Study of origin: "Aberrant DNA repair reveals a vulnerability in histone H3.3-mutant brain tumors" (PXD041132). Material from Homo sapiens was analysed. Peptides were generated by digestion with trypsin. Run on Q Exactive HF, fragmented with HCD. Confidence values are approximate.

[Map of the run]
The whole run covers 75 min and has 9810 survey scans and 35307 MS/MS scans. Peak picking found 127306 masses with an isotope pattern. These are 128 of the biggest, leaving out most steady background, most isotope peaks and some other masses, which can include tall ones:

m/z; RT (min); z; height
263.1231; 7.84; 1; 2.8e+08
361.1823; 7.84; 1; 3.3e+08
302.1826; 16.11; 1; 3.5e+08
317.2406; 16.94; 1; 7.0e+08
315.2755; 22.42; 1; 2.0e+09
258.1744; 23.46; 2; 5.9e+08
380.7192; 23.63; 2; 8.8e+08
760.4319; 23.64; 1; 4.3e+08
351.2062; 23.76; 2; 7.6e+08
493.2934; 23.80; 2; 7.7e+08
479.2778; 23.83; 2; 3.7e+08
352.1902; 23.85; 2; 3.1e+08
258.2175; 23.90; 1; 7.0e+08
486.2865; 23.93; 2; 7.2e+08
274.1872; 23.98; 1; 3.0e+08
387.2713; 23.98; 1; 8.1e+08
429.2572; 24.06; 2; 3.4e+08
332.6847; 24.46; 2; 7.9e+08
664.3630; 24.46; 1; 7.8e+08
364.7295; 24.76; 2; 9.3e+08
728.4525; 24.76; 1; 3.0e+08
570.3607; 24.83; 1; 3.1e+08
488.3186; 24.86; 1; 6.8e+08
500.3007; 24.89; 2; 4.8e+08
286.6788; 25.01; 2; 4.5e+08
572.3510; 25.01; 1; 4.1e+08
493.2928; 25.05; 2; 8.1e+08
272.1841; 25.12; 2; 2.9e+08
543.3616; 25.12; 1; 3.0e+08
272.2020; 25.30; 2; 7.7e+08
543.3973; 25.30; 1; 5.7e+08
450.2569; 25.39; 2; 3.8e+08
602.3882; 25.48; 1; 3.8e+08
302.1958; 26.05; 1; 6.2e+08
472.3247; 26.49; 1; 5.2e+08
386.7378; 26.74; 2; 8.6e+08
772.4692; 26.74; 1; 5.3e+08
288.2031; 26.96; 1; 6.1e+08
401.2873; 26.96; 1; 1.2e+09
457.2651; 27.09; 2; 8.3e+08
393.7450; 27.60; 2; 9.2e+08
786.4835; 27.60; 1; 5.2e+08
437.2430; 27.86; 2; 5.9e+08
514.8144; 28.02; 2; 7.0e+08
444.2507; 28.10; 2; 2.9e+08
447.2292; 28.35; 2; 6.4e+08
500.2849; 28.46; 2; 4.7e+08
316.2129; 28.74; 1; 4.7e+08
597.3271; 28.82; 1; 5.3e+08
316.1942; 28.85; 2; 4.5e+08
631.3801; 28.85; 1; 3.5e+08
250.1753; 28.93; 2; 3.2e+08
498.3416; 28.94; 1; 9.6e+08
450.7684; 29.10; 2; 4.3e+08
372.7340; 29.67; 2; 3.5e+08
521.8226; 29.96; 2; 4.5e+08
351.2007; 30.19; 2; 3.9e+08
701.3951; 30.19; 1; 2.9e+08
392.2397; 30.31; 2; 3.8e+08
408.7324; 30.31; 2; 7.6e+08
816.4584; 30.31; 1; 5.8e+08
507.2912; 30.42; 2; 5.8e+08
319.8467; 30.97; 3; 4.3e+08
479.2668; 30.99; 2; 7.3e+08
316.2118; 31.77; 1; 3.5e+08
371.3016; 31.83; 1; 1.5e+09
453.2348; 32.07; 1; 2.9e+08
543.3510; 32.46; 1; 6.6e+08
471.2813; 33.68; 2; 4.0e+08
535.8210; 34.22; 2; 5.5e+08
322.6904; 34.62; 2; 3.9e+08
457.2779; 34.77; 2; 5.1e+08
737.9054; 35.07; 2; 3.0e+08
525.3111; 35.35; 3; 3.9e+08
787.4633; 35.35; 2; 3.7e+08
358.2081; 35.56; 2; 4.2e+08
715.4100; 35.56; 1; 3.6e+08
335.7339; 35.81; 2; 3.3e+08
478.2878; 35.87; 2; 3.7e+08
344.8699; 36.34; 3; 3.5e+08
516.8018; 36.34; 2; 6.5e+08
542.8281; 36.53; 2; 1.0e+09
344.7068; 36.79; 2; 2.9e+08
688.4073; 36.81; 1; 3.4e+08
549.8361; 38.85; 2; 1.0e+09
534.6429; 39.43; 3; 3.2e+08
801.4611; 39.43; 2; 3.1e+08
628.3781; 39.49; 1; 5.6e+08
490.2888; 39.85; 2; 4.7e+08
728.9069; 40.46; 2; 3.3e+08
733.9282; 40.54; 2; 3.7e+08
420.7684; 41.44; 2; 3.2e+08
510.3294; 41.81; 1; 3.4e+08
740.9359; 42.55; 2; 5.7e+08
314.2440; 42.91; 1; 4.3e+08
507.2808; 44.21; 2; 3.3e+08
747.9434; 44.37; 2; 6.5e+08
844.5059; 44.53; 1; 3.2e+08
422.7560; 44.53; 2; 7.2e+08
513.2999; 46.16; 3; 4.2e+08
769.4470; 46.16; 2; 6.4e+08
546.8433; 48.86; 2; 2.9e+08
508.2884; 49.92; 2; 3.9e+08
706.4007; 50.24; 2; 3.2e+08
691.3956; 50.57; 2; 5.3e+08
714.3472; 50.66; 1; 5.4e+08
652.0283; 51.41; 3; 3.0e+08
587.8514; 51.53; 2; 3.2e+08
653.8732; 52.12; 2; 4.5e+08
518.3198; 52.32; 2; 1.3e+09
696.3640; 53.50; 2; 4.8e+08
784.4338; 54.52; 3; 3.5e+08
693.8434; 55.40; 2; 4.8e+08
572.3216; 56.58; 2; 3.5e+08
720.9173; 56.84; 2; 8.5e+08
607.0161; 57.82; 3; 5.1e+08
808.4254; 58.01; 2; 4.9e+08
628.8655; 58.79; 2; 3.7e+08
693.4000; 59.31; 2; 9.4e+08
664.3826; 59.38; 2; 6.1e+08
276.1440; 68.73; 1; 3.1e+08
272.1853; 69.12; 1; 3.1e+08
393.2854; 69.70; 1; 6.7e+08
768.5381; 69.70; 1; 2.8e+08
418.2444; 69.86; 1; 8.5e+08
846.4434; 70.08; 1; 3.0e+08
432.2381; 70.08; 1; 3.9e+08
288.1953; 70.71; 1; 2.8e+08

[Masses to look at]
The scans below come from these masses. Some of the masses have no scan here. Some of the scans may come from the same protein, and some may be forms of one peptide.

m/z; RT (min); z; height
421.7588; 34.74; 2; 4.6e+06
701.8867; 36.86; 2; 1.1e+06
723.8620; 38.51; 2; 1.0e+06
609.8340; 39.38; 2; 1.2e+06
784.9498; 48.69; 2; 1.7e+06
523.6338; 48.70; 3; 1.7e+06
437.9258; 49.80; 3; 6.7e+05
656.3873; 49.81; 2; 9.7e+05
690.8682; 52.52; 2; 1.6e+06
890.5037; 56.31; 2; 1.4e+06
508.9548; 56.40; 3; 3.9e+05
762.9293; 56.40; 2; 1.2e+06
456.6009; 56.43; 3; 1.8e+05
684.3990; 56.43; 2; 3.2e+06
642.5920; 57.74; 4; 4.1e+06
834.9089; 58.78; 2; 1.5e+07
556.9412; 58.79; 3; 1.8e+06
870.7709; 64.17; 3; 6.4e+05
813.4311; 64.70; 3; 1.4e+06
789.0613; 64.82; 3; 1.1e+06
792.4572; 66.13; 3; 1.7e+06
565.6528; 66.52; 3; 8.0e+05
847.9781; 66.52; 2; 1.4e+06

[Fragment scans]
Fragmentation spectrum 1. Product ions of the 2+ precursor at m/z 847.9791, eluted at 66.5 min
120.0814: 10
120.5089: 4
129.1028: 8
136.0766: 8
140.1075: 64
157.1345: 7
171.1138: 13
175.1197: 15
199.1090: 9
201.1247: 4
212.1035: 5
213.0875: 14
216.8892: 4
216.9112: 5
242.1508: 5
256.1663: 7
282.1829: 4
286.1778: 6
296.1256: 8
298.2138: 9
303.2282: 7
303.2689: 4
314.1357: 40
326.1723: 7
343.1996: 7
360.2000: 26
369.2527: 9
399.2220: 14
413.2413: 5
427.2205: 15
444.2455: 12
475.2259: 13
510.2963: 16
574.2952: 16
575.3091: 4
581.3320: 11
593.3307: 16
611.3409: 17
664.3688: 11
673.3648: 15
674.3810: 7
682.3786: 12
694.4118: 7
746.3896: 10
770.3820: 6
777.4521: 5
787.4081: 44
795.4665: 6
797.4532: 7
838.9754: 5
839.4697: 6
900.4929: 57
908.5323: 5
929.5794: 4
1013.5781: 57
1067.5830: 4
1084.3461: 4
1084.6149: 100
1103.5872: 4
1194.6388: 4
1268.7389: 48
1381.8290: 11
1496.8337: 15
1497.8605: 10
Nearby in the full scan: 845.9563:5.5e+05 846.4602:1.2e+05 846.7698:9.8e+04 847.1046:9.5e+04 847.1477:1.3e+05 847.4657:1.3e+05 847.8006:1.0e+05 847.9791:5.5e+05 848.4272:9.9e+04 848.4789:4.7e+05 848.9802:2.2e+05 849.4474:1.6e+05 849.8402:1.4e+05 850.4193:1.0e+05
Plausible peptides:
  TPDLK[+56.0262]ALLNVVDNAR	90%
Source protein: 5'-3' exonuclease PLD3 (PLD3, Q8IV08)
Annotated peaks:
a2+	171.11
y1+	175.12
b2+	199.11
internal PD	213.09
internal K[+56.0262]A	256.17
b3-H2O+	296.13
internal LK[+56.0262]	298.21
b3+	314.14
internal PDL	326.17
y3+	360.20
internal LK[+56.0262]A	369.25
a4+	399.22
internal DLK[+56.0262]	413.24
b4+	427.22
y4+	475.23
internal PDLK[+56.0262]	510.30
y5+	574.30
internal PDLK[+56.0262]A	581.33
b5-H2O+	593.33
b5+	611.34
b6-H2O+	664.37
y6+	673.36
b6+	682.38
internal PDLK[+56.0262]AL	694.41
y7-NH3+	770.38
b7-H2O+	777.45
y7+	787.41
b7+	795.47
y14++	797.45
precursor-H2O++	838.98
precursor-NH3++	839.47
y8+	900.49
y9+	1013.58
y10-NH3+	1067.58
y10+	1084.61
y11+	1268.74
y12+	1381.83

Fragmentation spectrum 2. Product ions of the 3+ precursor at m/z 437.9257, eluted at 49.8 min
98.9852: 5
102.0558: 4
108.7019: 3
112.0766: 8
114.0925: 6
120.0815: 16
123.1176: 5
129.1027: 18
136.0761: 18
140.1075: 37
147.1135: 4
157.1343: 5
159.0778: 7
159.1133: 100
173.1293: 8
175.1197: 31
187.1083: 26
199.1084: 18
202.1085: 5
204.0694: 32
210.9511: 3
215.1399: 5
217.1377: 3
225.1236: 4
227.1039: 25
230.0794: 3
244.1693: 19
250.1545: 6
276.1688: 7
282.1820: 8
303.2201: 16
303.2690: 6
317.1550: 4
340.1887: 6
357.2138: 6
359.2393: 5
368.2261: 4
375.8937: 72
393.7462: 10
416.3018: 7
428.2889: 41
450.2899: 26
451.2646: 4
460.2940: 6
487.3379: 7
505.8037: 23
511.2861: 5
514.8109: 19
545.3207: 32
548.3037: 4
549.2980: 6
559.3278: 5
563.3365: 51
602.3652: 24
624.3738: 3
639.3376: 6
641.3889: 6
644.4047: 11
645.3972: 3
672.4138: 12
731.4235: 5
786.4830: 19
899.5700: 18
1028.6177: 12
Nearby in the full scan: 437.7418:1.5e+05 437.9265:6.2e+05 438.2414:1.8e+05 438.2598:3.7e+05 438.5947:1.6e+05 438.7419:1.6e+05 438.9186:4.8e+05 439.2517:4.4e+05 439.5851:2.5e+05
Plausible peptides:
  SVPELK[+56.0262]DALKR	90%
Source protein: Ubiquitin carboxyl-terminal hydrolase 14 (USP14, P54578)
Annotated peaks:
imm E	102.06
a2+	159.11
y1+	175.12
b2+	187.11
internal PE-CO	199.11
internal PE	227.10
y4++	244.17
internal PEL	340.19
y9+++	375.89
y6++	393.75
y3+	416.30
y7++	450.29
y4+	487.34
y8-H2O++	505.80
y8++	514.81
y9++	563.34
y5+	602.37
internal PELK[+56.0262]D	639.34
y6+	786.48
y7+	899.57
y8+	1028.62

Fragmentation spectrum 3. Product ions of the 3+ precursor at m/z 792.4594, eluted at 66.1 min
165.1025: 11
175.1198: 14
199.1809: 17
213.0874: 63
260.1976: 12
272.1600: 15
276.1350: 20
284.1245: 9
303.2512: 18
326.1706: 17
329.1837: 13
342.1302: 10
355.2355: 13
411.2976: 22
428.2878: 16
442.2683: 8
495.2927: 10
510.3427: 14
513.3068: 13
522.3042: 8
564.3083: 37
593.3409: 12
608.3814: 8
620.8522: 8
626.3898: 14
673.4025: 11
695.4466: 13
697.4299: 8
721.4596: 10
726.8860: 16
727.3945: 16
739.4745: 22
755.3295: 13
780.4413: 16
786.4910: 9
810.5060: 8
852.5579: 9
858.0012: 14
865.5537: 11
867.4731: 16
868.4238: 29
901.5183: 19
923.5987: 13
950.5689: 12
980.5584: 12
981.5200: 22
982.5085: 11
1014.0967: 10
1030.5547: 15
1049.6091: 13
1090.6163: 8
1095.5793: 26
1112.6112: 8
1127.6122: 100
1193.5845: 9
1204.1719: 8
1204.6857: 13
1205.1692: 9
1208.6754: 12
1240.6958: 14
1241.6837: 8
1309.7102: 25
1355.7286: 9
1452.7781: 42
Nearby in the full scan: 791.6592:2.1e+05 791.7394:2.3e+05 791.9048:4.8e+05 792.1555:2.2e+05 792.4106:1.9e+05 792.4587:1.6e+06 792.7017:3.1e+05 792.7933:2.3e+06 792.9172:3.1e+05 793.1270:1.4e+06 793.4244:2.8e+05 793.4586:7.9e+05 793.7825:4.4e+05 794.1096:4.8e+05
Plausible peptides:
  ILK[+56.0262]SK[+56.0262]GLAPDLPEDLYHLIK	85%
Source protein: Small ribosomal subunit protein uS15 (RPS13, P62277)
Annotated peaks:
a2+	199.18
y2+	260.20
internal APD	284.12
internal PDL	326.17
internal SK[+56.0262]G	329.18
internal PED	342.13
internal K[+56.0262]GL	355.24
b3+	411.30
internal SK[+56.0262]GL	442.27
y4+	510.34
internal K[+56.0262]SK[+56.0262]G	513.31
y9++	564.31
y10++	620.85
y5+	673.40
b6-H2O+	721.46
y12++	726.89
b6+	739.47
y6+	786.49
b7+	852.56
y7+	901.52
b8+	923.60
y8+	1030.55
y9+	1127.61
y10+	1240.70
y11+	1355.73
y12+	1452.78

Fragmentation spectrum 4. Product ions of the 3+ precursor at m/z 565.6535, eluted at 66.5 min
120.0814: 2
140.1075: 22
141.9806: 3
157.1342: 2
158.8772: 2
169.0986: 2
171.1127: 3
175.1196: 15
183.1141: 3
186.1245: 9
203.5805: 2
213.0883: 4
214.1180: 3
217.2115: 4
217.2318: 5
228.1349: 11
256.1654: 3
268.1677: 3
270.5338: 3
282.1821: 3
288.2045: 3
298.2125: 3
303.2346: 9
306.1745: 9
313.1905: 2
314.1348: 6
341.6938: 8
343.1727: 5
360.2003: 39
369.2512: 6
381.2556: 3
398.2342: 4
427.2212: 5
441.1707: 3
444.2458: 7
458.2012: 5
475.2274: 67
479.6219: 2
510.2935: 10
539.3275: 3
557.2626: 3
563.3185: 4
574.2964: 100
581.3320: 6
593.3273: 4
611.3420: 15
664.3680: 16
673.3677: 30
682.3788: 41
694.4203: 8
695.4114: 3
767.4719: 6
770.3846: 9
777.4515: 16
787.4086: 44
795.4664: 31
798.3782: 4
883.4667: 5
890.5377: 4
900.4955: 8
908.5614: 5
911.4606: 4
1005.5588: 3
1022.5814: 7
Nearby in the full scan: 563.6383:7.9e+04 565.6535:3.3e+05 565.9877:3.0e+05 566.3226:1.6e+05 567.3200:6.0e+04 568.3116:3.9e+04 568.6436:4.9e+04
The same neutral mass as scan 1, in a different charge state and at about the same time. Recurring here: that scan's b7+, y1+, y3+, y4+, y5+, y6+, y7+ and y8+.
Plausible peptides:
  TPDLK[+56.0262]ALLNVVDNAR	90%
Source protein: 5'-3' exonuclease PLD3 (PLD3, Q8IV08)
Annotated peaks:
a2+	171.11
y1+	175.12
internal NV-CO	186.12
internal PD	213.09
internal NV	214.12
internal LN	228.13
internal K[+56.0262]A	256.17
internal LK[+56.0262]	298.21
b5++	306.17
internal NVV	313.19
b3+	314.13
b6++	341.69
y3-NH3+	343.17
y3+	360.20
internal LK[+56.0262]A	369.25
b7++	398.23
b4+	427.22
y4-NH3+	458.20
y4+	475.23
internal PDLK[+56.0262]	510.29
y5+	574.30
internal PDLK[+56.0262]A	581.33
b5-H2O+	593.33
b5+	611.34
b6-H2O+	664.37
y6+	673.37
b6+	682.38
internal PDLK[+56.0262]AL	694.42
a7+	767.47
y7-NH3+	770.38
b7-H2O+	777.45
y7+	787.41
b7+	795.47
y8-NH3+	883.47
b8-H2O+	890.54
y8+	900.50
b9-NH3+	1005.56

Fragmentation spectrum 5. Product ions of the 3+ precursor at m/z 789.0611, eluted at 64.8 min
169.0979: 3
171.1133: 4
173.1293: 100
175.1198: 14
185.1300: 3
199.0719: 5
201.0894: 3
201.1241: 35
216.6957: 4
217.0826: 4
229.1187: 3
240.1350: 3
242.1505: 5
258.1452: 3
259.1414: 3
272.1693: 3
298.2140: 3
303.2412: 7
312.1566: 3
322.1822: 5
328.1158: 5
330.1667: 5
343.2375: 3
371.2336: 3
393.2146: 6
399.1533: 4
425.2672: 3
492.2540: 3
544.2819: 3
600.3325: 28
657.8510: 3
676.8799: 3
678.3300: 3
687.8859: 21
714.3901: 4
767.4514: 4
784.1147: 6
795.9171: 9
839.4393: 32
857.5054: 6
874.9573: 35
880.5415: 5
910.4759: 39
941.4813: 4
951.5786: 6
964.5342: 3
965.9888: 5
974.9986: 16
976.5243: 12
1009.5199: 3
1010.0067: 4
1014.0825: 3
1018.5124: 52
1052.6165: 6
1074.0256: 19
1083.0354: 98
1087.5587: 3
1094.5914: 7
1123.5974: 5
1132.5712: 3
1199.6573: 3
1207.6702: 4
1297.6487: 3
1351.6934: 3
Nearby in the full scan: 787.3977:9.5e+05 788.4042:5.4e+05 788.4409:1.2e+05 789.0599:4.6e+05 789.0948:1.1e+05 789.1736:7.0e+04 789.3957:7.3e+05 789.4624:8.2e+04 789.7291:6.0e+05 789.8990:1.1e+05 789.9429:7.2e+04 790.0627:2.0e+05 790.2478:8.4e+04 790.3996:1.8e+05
Plausible peptides:
  TVESEAASYLDQISRYYITR	99%
Source protein: Proteasome activator complex subunit 3 (PSME3, P61289)
Annotated peaks:
a2+	173.13
y1+	175.12
internal ES-H2O	199.07
internal EA	201.09
b2+	201.12
internal ES	217.08
internal VE	229.12
internal QI	242.15
y2-NH3+	259.14
b3-H2O+	312.16
b3+	330.17
y9++	600.33
y10++	657.85
y11++	714.39
y12++	795.92
y13++	839.44
y14++	874.96
y15++	910.48
y7-NH3+	941.48
y16-H2O++	965.99
y16++	975.00
y17-NH3++	1010.01
y17++	1018.51
y18-H2O++	1074.03
y18++	1083.04
y19++	1132.57
y9+	1199.66

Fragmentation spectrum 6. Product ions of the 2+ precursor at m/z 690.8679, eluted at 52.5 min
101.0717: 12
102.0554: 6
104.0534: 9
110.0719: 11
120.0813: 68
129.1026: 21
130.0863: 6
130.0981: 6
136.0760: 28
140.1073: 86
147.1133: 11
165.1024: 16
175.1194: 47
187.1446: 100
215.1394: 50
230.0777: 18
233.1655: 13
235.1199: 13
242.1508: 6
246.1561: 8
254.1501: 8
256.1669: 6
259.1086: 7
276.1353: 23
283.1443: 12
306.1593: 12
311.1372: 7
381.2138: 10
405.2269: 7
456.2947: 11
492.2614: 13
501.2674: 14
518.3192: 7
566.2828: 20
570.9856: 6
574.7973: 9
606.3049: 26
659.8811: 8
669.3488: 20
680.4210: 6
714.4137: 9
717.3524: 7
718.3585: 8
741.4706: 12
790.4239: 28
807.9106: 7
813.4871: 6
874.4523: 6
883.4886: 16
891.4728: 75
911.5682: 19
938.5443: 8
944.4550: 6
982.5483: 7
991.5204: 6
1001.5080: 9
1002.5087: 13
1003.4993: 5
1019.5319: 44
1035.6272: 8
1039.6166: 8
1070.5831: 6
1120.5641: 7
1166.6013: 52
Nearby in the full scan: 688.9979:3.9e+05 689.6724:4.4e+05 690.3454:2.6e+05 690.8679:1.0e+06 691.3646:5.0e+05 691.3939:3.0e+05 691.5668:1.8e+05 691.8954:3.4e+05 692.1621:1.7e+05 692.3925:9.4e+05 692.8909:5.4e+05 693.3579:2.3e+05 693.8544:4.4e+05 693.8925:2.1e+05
Plausible peptides:
  TLFQTK[+56.0262]NSVMR	90%
Source protein: CTP synthase 1 (CTPS1, P17812)
Annotated peaks:
imm Q	101.07
imm M	104.05
imm F	120.08
y1+	175.12
a2+	187.14
b2+	215.14
internal FQ	276.14
y2+	306.16
y3+	405.23
y4+	492.26
y8-H2O++	501.27
y9-H2O++	574.80
y5+	606.30
y6+	790.42
y7-NH3+	874.45
y7+	891.47
y8-NH3+	1002.51
y8+	1019.53
y9+	1166.60

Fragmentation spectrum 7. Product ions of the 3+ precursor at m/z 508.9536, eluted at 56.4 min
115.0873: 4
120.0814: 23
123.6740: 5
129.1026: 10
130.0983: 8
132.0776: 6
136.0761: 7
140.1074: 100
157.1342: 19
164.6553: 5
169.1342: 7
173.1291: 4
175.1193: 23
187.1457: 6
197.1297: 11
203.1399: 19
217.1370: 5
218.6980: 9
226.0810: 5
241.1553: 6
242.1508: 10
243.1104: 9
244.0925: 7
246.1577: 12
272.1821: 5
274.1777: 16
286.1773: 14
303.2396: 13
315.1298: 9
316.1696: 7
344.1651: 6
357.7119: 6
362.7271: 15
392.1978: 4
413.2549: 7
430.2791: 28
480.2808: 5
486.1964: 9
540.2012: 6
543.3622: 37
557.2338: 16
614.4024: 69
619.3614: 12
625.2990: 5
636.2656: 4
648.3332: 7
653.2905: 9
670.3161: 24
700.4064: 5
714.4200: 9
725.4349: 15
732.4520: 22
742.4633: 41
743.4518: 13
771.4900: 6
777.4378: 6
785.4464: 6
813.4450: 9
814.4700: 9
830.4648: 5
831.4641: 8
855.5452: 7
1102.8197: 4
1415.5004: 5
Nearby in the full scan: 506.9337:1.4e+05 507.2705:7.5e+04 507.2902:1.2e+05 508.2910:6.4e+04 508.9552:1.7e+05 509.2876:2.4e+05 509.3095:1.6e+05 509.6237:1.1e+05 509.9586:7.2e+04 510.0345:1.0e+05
Plausible peptides:
  NQNEALLQAIK[+56.0262]AR	90%
Source protein: Tetratricopeptide repeat protein 4 (TTC4, O95801)
Annotated peaks:
y1+	175.12
b2-NH3+	226.08
b2+	243.11
y2+	246.16
y4++	272.18
internal NEA	315.13
y3-NH3+	413.25
y3+	430.28
b4+	486.20
b5-NH3+	540.20
y4+	543.36
b5+	557.23
y5+	614.40
b6-NH3+	653.29
b6+	670.32
y6-NH3+	725.43
y6+	742.46
y7+	855.55

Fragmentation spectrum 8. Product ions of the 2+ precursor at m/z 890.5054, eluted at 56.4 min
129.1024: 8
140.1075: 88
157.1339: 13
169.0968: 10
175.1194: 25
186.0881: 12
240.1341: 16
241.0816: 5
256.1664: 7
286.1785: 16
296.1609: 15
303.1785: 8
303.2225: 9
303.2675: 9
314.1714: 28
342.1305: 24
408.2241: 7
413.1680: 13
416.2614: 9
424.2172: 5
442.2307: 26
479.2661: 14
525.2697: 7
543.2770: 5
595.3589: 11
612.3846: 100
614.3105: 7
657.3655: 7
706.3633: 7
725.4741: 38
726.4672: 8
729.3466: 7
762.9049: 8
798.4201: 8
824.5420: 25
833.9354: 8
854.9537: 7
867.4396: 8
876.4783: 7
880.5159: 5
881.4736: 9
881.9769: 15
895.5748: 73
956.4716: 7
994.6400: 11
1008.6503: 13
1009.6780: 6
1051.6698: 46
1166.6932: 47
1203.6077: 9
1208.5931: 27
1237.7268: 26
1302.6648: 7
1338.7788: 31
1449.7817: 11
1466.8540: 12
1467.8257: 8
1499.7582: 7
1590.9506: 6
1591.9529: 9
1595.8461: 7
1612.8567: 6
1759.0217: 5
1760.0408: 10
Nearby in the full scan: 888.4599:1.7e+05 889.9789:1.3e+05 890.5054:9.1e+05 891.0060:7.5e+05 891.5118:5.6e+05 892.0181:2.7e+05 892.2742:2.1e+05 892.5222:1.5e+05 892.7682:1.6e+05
Plausible peptides:
  K[+56.0262]EQTADGVAVIPVLQR	80%
  [+56.0262]-KEQTADGVAVIPVLQR	10%
The site of the modification is ambiguous.
Source protein: ADP-sugar pyrophosphatase (NUDT5, Q9UKK9)
Annotated peaks for the leading candidate:
a1+	157.13
y1+	175.12
a2+	286.18
b2-H2O+	296.16
y2+	303.18
b2+	314.17
y3+	416.26
b3-H2O+	424.22
b3+	442.23
b4-H2O+	525.27
b4+	543.28
y5-NH3+	595.36
y5+	612.38
b5+	614.31
y6+	725.47
b6+	729.35
y7+	824.54
precursor-NH3++	881.98
y8+	895.57
b9+	956.47
y9+	994.64
y10+	1051.67
y11+	1166.69
y12+	1237.73
y13+	1338.78
y14+	1466.85

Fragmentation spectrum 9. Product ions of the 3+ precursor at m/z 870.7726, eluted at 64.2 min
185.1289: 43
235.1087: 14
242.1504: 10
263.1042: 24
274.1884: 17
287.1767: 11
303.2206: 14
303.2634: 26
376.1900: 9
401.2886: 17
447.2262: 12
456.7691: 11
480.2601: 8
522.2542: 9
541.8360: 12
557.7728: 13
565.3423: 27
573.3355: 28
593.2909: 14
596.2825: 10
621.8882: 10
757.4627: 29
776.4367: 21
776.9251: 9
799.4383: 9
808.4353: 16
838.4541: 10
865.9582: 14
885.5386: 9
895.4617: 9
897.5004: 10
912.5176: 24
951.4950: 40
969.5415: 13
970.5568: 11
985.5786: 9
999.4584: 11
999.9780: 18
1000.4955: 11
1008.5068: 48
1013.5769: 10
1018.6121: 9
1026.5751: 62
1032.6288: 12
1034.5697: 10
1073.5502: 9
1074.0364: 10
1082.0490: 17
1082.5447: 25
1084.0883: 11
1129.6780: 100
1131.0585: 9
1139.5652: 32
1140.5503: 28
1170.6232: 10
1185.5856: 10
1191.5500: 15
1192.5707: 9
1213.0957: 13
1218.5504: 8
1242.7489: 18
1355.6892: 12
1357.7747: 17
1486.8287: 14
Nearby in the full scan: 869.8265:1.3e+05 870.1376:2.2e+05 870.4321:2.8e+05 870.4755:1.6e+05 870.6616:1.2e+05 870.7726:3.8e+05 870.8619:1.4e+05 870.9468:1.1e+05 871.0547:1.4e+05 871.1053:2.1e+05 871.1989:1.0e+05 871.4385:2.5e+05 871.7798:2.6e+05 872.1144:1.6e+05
Plausible peptides:
  ALFDFNGNDEEDLPFKK[+56.0262]GDILR as its M+1 isotope	90%
Source protein: Adapter molecule crk (CRK, P46108)
Annotated peaks:
b2+	185.13
internal FD-CO	235.11
internal K[+56.0262]G	242.15
internal FD	263.10
y5++	287.18
internal LFD	376.19
y3+	401.29
b4+	447.23
y9++	565.34
y5+	573.34
y10++	621.89
y6+	757.46
y13-H2O++	799.44
y13++	808.44
y14++	865.96
y7+	885.54
y16++	951.50
y17-NH3++	999.98
y17++	1008.51
y8+	1032.63
y18++	1082.05
y18++ iso1	1082.54
y9+	1129.68
y19-NH3++	1131.06
y19++	1139.57
y20++	1213.10
y10+	1242.75
y11+	1357.77
y12+	1486.83

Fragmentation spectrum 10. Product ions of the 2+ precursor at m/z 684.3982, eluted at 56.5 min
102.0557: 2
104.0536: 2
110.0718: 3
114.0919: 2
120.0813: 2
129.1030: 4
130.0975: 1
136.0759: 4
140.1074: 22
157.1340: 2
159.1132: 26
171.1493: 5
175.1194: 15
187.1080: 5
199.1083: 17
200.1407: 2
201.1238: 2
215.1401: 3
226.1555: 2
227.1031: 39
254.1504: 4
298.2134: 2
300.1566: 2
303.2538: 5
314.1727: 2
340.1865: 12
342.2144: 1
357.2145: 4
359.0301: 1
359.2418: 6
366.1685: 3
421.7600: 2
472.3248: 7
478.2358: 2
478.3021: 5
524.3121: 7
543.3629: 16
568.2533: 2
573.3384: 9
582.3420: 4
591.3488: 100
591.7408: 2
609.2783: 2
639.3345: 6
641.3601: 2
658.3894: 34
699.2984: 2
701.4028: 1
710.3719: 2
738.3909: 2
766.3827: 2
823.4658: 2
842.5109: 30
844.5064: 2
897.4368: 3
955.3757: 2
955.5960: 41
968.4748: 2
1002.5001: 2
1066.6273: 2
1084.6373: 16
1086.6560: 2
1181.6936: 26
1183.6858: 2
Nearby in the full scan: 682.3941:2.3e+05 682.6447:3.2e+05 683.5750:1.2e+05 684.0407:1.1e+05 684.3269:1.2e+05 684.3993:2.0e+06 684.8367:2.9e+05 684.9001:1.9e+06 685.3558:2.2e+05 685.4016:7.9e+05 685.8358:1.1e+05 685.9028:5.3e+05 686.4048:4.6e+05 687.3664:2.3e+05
Compared with scan 2, this peptide measures about 56.03 Da heavier. Shared peaks include that scan's b2+ and y1+. Shifted by that mass, divided by the ion's charge: scan 2's y3+ to 472.32, y4+ to 543.36, y5+ to 658.39, y6+ to 842.51, y6++ to 421.76.
Plausible peptides:
  SVPELK[+56.0262]DALK[+56.0262]R	90%
Source protein: Ubiquitin carboxyl-terminal hydrolase 14 (USP14, P54578)
Annotated peaks:
imm E	102.06
a2+	159.11
y1+	175.12
b2+	187.11
internal PE-CO	199.11
internal PE	227.10
internal LK[+56.0262]	298.21
internal K[+56.0262]D	300.16
internal PEL	340.19
y2-NH3+	342.21
y2+	359.24
y6++	421.76
y3+	472.32
y7++	478.30
internal PELK[+56.0262]	524.31
y4+	543.36
y9-H2O++	582.34
y9++	591.35
internal PELK[+56.0262]D	639.33
y5-NH3+	641.36
y5+	658.39
internal PELK[+56.0262]DA	710.37
y6+	842.51
y7+	955.60
y8-H2O+	1066.63
y8+	1084.64
y9+	1181.69

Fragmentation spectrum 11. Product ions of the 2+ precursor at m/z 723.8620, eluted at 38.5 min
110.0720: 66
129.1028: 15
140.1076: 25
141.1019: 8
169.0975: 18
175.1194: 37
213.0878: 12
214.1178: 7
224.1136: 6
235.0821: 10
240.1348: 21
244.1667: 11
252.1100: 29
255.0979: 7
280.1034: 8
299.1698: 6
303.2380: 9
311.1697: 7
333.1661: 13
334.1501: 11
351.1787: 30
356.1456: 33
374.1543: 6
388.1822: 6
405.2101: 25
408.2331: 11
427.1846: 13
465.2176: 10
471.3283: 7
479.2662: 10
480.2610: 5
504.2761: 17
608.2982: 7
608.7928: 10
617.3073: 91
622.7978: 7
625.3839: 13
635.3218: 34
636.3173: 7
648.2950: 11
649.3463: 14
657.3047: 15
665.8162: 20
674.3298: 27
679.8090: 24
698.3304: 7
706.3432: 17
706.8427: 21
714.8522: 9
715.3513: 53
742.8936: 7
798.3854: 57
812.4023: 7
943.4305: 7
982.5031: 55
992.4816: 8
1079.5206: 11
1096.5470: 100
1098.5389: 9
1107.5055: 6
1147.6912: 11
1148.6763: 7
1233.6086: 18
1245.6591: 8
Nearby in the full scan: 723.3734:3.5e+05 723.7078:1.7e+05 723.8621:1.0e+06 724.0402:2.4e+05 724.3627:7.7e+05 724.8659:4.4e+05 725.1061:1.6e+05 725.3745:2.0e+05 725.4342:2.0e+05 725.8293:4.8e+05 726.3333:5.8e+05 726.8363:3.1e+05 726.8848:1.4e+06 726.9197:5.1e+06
Plausible peptides:
  VNHNK[+56.0262]YMVTER	90%
Source protein: 5'-3' exonuclease PLD3 (PLD3, Q8IV08)
Annotated peaks:
imm H	110.07
y1+	175.12
b2+	214.12
internal NH-CO	224.11
internal NH	252.11
internal NK[+56.0262]	299.17
b3-H2O+	333.17
b3-NH3+	334.15
b3+	351.18
y3-NH3+	388.18
y3+	405.21
b4+	465.22
y4+	504.28
y9-H2O++	608.30
y9-NH3++	608.79
y9++	617.31
y5+	635.32
b5+	649.35
y10-NH3++	665.82
y10++	674.33
precursor-H2O++	714.85
precursor-NH3++	715.35
y6+	798.39
b6+	812.40
y7+	982.50
y8-NH3+	1079.52
y8+	1096.55
y9+	1233.61

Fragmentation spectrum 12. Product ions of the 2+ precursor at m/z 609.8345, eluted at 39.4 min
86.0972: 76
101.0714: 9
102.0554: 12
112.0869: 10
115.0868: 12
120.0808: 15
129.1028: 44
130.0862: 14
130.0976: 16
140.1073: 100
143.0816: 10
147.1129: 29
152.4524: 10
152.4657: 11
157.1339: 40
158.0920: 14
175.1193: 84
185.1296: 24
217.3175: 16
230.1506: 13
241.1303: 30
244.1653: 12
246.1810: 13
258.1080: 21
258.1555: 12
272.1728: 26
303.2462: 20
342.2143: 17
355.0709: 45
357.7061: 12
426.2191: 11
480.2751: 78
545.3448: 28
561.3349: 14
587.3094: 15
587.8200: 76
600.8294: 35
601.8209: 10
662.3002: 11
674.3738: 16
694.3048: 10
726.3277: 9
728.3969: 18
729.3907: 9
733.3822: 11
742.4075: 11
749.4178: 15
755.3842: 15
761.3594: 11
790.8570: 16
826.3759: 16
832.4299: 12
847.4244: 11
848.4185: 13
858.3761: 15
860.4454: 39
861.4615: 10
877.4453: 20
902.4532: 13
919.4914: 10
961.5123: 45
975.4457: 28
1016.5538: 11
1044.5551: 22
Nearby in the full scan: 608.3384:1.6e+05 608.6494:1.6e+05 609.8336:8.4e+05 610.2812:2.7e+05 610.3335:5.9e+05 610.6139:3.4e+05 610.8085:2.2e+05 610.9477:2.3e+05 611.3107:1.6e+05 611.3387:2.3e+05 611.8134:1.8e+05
Plausible peptides:
  TRTWESVK[+56.0262]R	90%
Source protein: ADP-sugar pyrophosphatase (NUDT5, Q9UKK9)
Annotated peaks:
imm E	102.06
imm R-NH3	112.09
y1-NH3+	158.09
y1+	175.12
b2-NH3+	241.13
b2+	258.16
y2-NH3+	342.21
y4+	545.34
precursor-H2O++	600.83
y5+	674.37
b6+	761.36
y6+	860.45
y7+	961.51
a8+	1016.55
b8+	1044.56

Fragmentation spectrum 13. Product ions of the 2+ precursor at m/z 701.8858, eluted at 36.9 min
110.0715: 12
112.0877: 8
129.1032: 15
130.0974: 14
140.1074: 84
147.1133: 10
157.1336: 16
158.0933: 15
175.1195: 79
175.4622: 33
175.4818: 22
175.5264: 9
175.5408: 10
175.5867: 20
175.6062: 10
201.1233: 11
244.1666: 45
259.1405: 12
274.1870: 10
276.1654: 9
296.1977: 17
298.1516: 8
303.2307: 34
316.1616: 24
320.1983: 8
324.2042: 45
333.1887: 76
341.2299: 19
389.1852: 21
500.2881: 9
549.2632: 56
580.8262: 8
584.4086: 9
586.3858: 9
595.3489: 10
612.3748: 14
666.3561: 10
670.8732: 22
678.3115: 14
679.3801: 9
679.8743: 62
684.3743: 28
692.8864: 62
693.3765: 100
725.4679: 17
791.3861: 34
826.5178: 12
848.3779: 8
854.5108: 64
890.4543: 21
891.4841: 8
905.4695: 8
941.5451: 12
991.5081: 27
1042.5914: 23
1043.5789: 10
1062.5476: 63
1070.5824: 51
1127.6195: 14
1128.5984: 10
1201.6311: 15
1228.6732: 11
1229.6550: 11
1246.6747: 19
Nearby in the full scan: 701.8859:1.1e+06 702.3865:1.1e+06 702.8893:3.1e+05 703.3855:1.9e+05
Plausible peptides:
  K[+56.0262]RATVLESEGTR	75%
  [+56.0262]-KRATVLESEGTR	10%
The site of the modification is ambiguous.
Source protein: Stomatin-like protein 2, mitochondrial (STOML2, Q9UJZ1)
Annotated peaks for the leading candidate:
imm R-NH3	112.09
a1+	157.13
y1-NH3+	158.09
y1+	175.12
internal TV	201.12
y2-NH3+	259.14
y2+	276.17
y3-NH3+	316.16
b2-NH3+	324.20
y3+	333.19
b2+	341.23
y5+	549.26
b5-NH3+	595.35
b5+	612.37
y6+	678.31
precursor-H2O++	692.89
precursor-NH3++	693.38
b6+	725.47
y7+	791.39
a7+	826.52
b7+	854.51
y8+	890.45
b8+	941.55
y9+	991.51
a9+	1042.59
y10+	1062.55
b9+	1070.58
b10+	1127.62
y11-NH3+	1201.63
b11+	1228.67

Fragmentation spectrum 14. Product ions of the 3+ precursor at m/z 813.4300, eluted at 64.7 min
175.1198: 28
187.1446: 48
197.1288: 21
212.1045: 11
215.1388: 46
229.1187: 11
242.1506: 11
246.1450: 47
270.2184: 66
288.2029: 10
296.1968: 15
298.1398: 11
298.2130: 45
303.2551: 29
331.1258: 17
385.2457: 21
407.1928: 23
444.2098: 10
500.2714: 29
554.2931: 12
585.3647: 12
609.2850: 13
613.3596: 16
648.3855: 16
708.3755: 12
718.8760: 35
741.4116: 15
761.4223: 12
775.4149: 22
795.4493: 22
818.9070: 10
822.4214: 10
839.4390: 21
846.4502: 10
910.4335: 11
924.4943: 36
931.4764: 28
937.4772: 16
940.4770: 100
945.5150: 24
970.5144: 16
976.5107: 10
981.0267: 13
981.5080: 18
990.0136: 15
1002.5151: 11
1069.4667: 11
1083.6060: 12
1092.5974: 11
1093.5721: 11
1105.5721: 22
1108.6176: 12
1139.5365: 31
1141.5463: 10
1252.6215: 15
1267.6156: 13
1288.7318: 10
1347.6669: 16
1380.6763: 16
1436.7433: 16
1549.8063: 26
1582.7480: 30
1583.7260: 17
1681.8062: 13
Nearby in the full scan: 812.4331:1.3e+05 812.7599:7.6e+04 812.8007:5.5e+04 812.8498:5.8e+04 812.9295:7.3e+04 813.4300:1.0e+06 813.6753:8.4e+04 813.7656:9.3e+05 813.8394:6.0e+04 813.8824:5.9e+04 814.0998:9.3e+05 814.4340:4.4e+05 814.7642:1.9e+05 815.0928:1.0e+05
Plausible peptides:
  K[+56.0262]LSDLQTQLSHEIQSDVLTIN	80%
  [+56.0262]-KLSDLQTQLSHEIQSDVLTIN	10%
The site of the modification is ambiguous.
Source protein: DNA-directed RNA polymerase II subunit RPB3 (POLR2C, P19387)
Annotated peaks for the leading candidate:
internal LT-CO	187.14
internal LT-H2O	197.13
internal LT	215.14
y2-NH3+	229.12
internal LQ	242.15
y2+	246.15
a2+	270.22
b2+	298.21
internal QSD	331.13
b3+	385.25
internal SDLQ	444.21
b4+	500.27
a5+	585.36
b5+	613.36
b12++	718.88
b6+	741.41
b13++	775.41
b14++	839.44
b16-H2O++	931.48
b16++	940.48
b8+	970.51
b17-NH3++	981.51
b17++	990.01
b9+	1083.61
b12+	1436.74
b13+	1549.81

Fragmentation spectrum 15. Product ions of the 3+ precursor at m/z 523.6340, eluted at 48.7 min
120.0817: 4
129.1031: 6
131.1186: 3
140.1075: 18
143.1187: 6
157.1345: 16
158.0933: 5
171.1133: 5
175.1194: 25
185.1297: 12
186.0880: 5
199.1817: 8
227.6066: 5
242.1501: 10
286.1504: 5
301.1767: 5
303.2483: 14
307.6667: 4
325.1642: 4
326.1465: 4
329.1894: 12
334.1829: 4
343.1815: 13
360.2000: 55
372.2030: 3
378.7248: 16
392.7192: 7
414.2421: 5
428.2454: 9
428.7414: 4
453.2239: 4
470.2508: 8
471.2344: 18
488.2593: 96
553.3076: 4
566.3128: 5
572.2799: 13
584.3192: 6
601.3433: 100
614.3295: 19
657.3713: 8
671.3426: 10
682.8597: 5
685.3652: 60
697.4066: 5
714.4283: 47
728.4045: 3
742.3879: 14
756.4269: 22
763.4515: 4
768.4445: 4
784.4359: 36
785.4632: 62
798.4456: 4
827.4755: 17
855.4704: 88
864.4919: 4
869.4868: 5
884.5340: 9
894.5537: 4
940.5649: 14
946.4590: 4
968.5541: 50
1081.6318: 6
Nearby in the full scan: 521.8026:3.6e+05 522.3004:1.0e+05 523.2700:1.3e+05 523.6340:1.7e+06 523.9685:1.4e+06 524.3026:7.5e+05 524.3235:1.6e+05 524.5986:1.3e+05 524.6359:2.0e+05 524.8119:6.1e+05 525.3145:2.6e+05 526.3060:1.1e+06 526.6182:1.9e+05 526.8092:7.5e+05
Plausible peptides:
  LSRQEAVALLQGQR	99%
Source protein: Adapter molecule crk (CRK, P46108)
Annotated peaks:
internal AV-CO	143.12
internal AL-CO	157.13
y1-NH3+	158.09
internal AV	171.11
y1+	175.12
internal AL	185.13
internal QG	186.09
internal LQ	242.15
y2-NH3+	286.15
y5++	301.18
b5++	307.67
b6-H2O++	334.18
b6++	343.18
y3+	360.20
internal SRQ	372.20
b7++	392.72
y4-H2O+	470.25
y4-NH3+	471.23
y4+	488.26
y5-NH3+	584.32
y5+	601.34
b5+	614.33
a6+	657.37
b6+	685.37
y6-NH3+	697.41
y6+	714.43
y13++	728.40
y7-NH3+	768.44
b7+	784.44
y7+	785.46
a8+	827.48
b8+	855.47
y8+	884.53
a9+	940.56
b9+	968.55
b10+	1081.63

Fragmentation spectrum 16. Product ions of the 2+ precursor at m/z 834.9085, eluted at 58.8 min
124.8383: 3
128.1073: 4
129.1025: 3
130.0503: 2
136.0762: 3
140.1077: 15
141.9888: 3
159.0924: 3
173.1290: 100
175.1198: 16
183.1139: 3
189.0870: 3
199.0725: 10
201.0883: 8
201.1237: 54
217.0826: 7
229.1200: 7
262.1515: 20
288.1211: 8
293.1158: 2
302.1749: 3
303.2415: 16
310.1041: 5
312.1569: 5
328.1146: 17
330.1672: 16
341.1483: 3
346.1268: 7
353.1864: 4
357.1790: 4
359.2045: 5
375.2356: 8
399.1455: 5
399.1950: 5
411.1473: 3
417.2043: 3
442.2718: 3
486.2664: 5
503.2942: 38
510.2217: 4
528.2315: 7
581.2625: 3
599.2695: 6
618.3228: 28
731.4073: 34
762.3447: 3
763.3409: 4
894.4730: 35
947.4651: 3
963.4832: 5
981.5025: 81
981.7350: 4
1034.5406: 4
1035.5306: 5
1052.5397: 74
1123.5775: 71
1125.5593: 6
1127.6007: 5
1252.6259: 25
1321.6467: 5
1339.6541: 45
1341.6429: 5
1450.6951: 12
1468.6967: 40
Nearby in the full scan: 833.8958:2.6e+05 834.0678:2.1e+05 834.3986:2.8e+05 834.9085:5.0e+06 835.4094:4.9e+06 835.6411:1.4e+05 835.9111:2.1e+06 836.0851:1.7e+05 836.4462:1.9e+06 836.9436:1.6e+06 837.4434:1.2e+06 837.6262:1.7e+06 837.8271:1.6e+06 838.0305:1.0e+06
Against scan 5, this peptide measures about 696.36 Da lighter. Shared peaks include that scan's b2+, b3+ and y1+. Shifted by that mass: scan 5's y9+ to 503.29 (y4+ here).
Plausible peptides:
  TVESEAASYLDQISR	99%
Source protein: Proteasome activator complex subunit 3 (PSME3, P61289)
Annotated peaks:
imm Y	136.08
a2+	173.13
y1+	175.12
b2-H2O+	183.11
internal ES-CO	189.09
internal ES-H2O	199.07
internal EA	201.09
b2+	201.12
internal ES	217.08
internal VE	229.12
y2+	262.15
internal SEA	288.12
a3+	302.17
b3-H2O+	312.16
internal ESE-H2O	328.11
b3+	330.17
internal ESE	346.13
internal LDQ	357.18
y3+	375.24
y4-NH3+	486.27
y4+	503.29
b5-H2O+	528.23
b6-H2O+	599.27
y5+	618.32
y6+	731.41
y7+	894.47
y8+	981.50
y9+	1052.54
y10+	1123.58
y11+	1252.63
y12-H2O+	1321.65
y12+	1339.65
y13-H2O+	1450.70
y13+	1468.70

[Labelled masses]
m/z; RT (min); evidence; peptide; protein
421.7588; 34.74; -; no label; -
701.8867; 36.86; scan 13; K[+56.0262]RATVLESEGTR (site uncertain); STOML2
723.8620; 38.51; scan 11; VNHNK[+56.0262]YMVTER; PLD3
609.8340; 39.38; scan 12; TRTWESVK[+56.0262]R; NUDT5
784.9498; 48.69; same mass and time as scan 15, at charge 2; LSRQEAVALLQGQR; CRK
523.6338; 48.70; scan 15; LSRQEAVALLQGQR; CRK
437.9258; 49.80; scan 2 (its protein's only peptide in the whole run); SVPELK[+56.0262]DALKR; USP14 (rests on one peptide)
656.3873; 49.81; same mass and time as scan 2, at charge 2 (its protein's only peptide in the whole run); SVPELK[+56.0262]DALKR; USP14 (rests on one peptide)
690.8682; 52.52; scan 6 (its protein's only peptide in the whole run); TLFQTK[+56.0262]NSVMR; CTPS1 (rests on one peptide)
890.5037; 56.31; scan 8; K[+56.0262]EQTADGVAVIPVLQR (site uncertain); NUDT5
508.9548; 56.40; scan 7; NQNEALLQAIK[+56.0262]AR; TTC4
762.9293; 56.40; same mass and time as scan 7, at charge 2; NQNEALLQAIK[+56.0262]AR; TTC4
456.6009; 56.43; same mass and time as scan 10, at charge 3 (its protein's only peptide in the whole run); SVPELK[+56.0262]DALK[+56.0262]R; USP14 (rests on one peptide)
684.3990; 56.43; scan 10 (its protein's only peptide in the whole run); SVPELK[+56.0262]DALK[+56.0262]R; USP14 (rests on one peptide)
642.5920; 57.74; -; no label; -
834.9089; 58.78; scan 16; TVESEAASYLDQISR; PSME3
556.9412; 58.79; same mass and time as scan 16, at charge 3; TVESEAASYLDQISR; PSME3
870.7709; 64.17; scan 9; ALFDFNGNDEEDLPFKK[+56.0262]GDILR as its M+1 isotope; CRK
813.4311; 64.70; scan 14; K[+56.0262]LSDLQTQLSHEIQSDVLTIN (site uncertain); POLR2C
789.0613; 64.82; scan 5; TVESEAASYLDQISRYYITR; PSME3
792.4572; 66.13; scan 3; ILK[+56.0262]SK[+56.0262]GLAPDLPEDLYHLIK; RPS13
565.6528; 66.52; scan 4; TPDLK[+56.0262]ALLNVVDNAR; PLD3
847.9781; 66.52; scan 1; TPDLK[+56.0262]ALLNVVDNAR; PLD3

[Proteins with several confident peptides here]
- Scans 1, 4 and 11: 2 peptides of 5'-3' exonuclease PLD3 (PLD3, Q8IV08). These scans cover residues 305-319 and 414-424 of its 490 residues.
- Scans 5 and 16: 2 peptides of Proteasome activator complex subunit 3 (PSME3, P61289). These scans cover residues 167-186 of its 254 residues.
- Scans 8 and 12: 2 peptides of ADP-sugar pyrophosphatase (NUDT5, Q9UKK9). These scans cover residues 43-51 and 55-70 of its 219 residues.
- Scans 9 and 15: 2 peptides of Adapter molecule crk (CRK, P46108). These scans cover residues 18-31 and 139-160 of its 304 residues.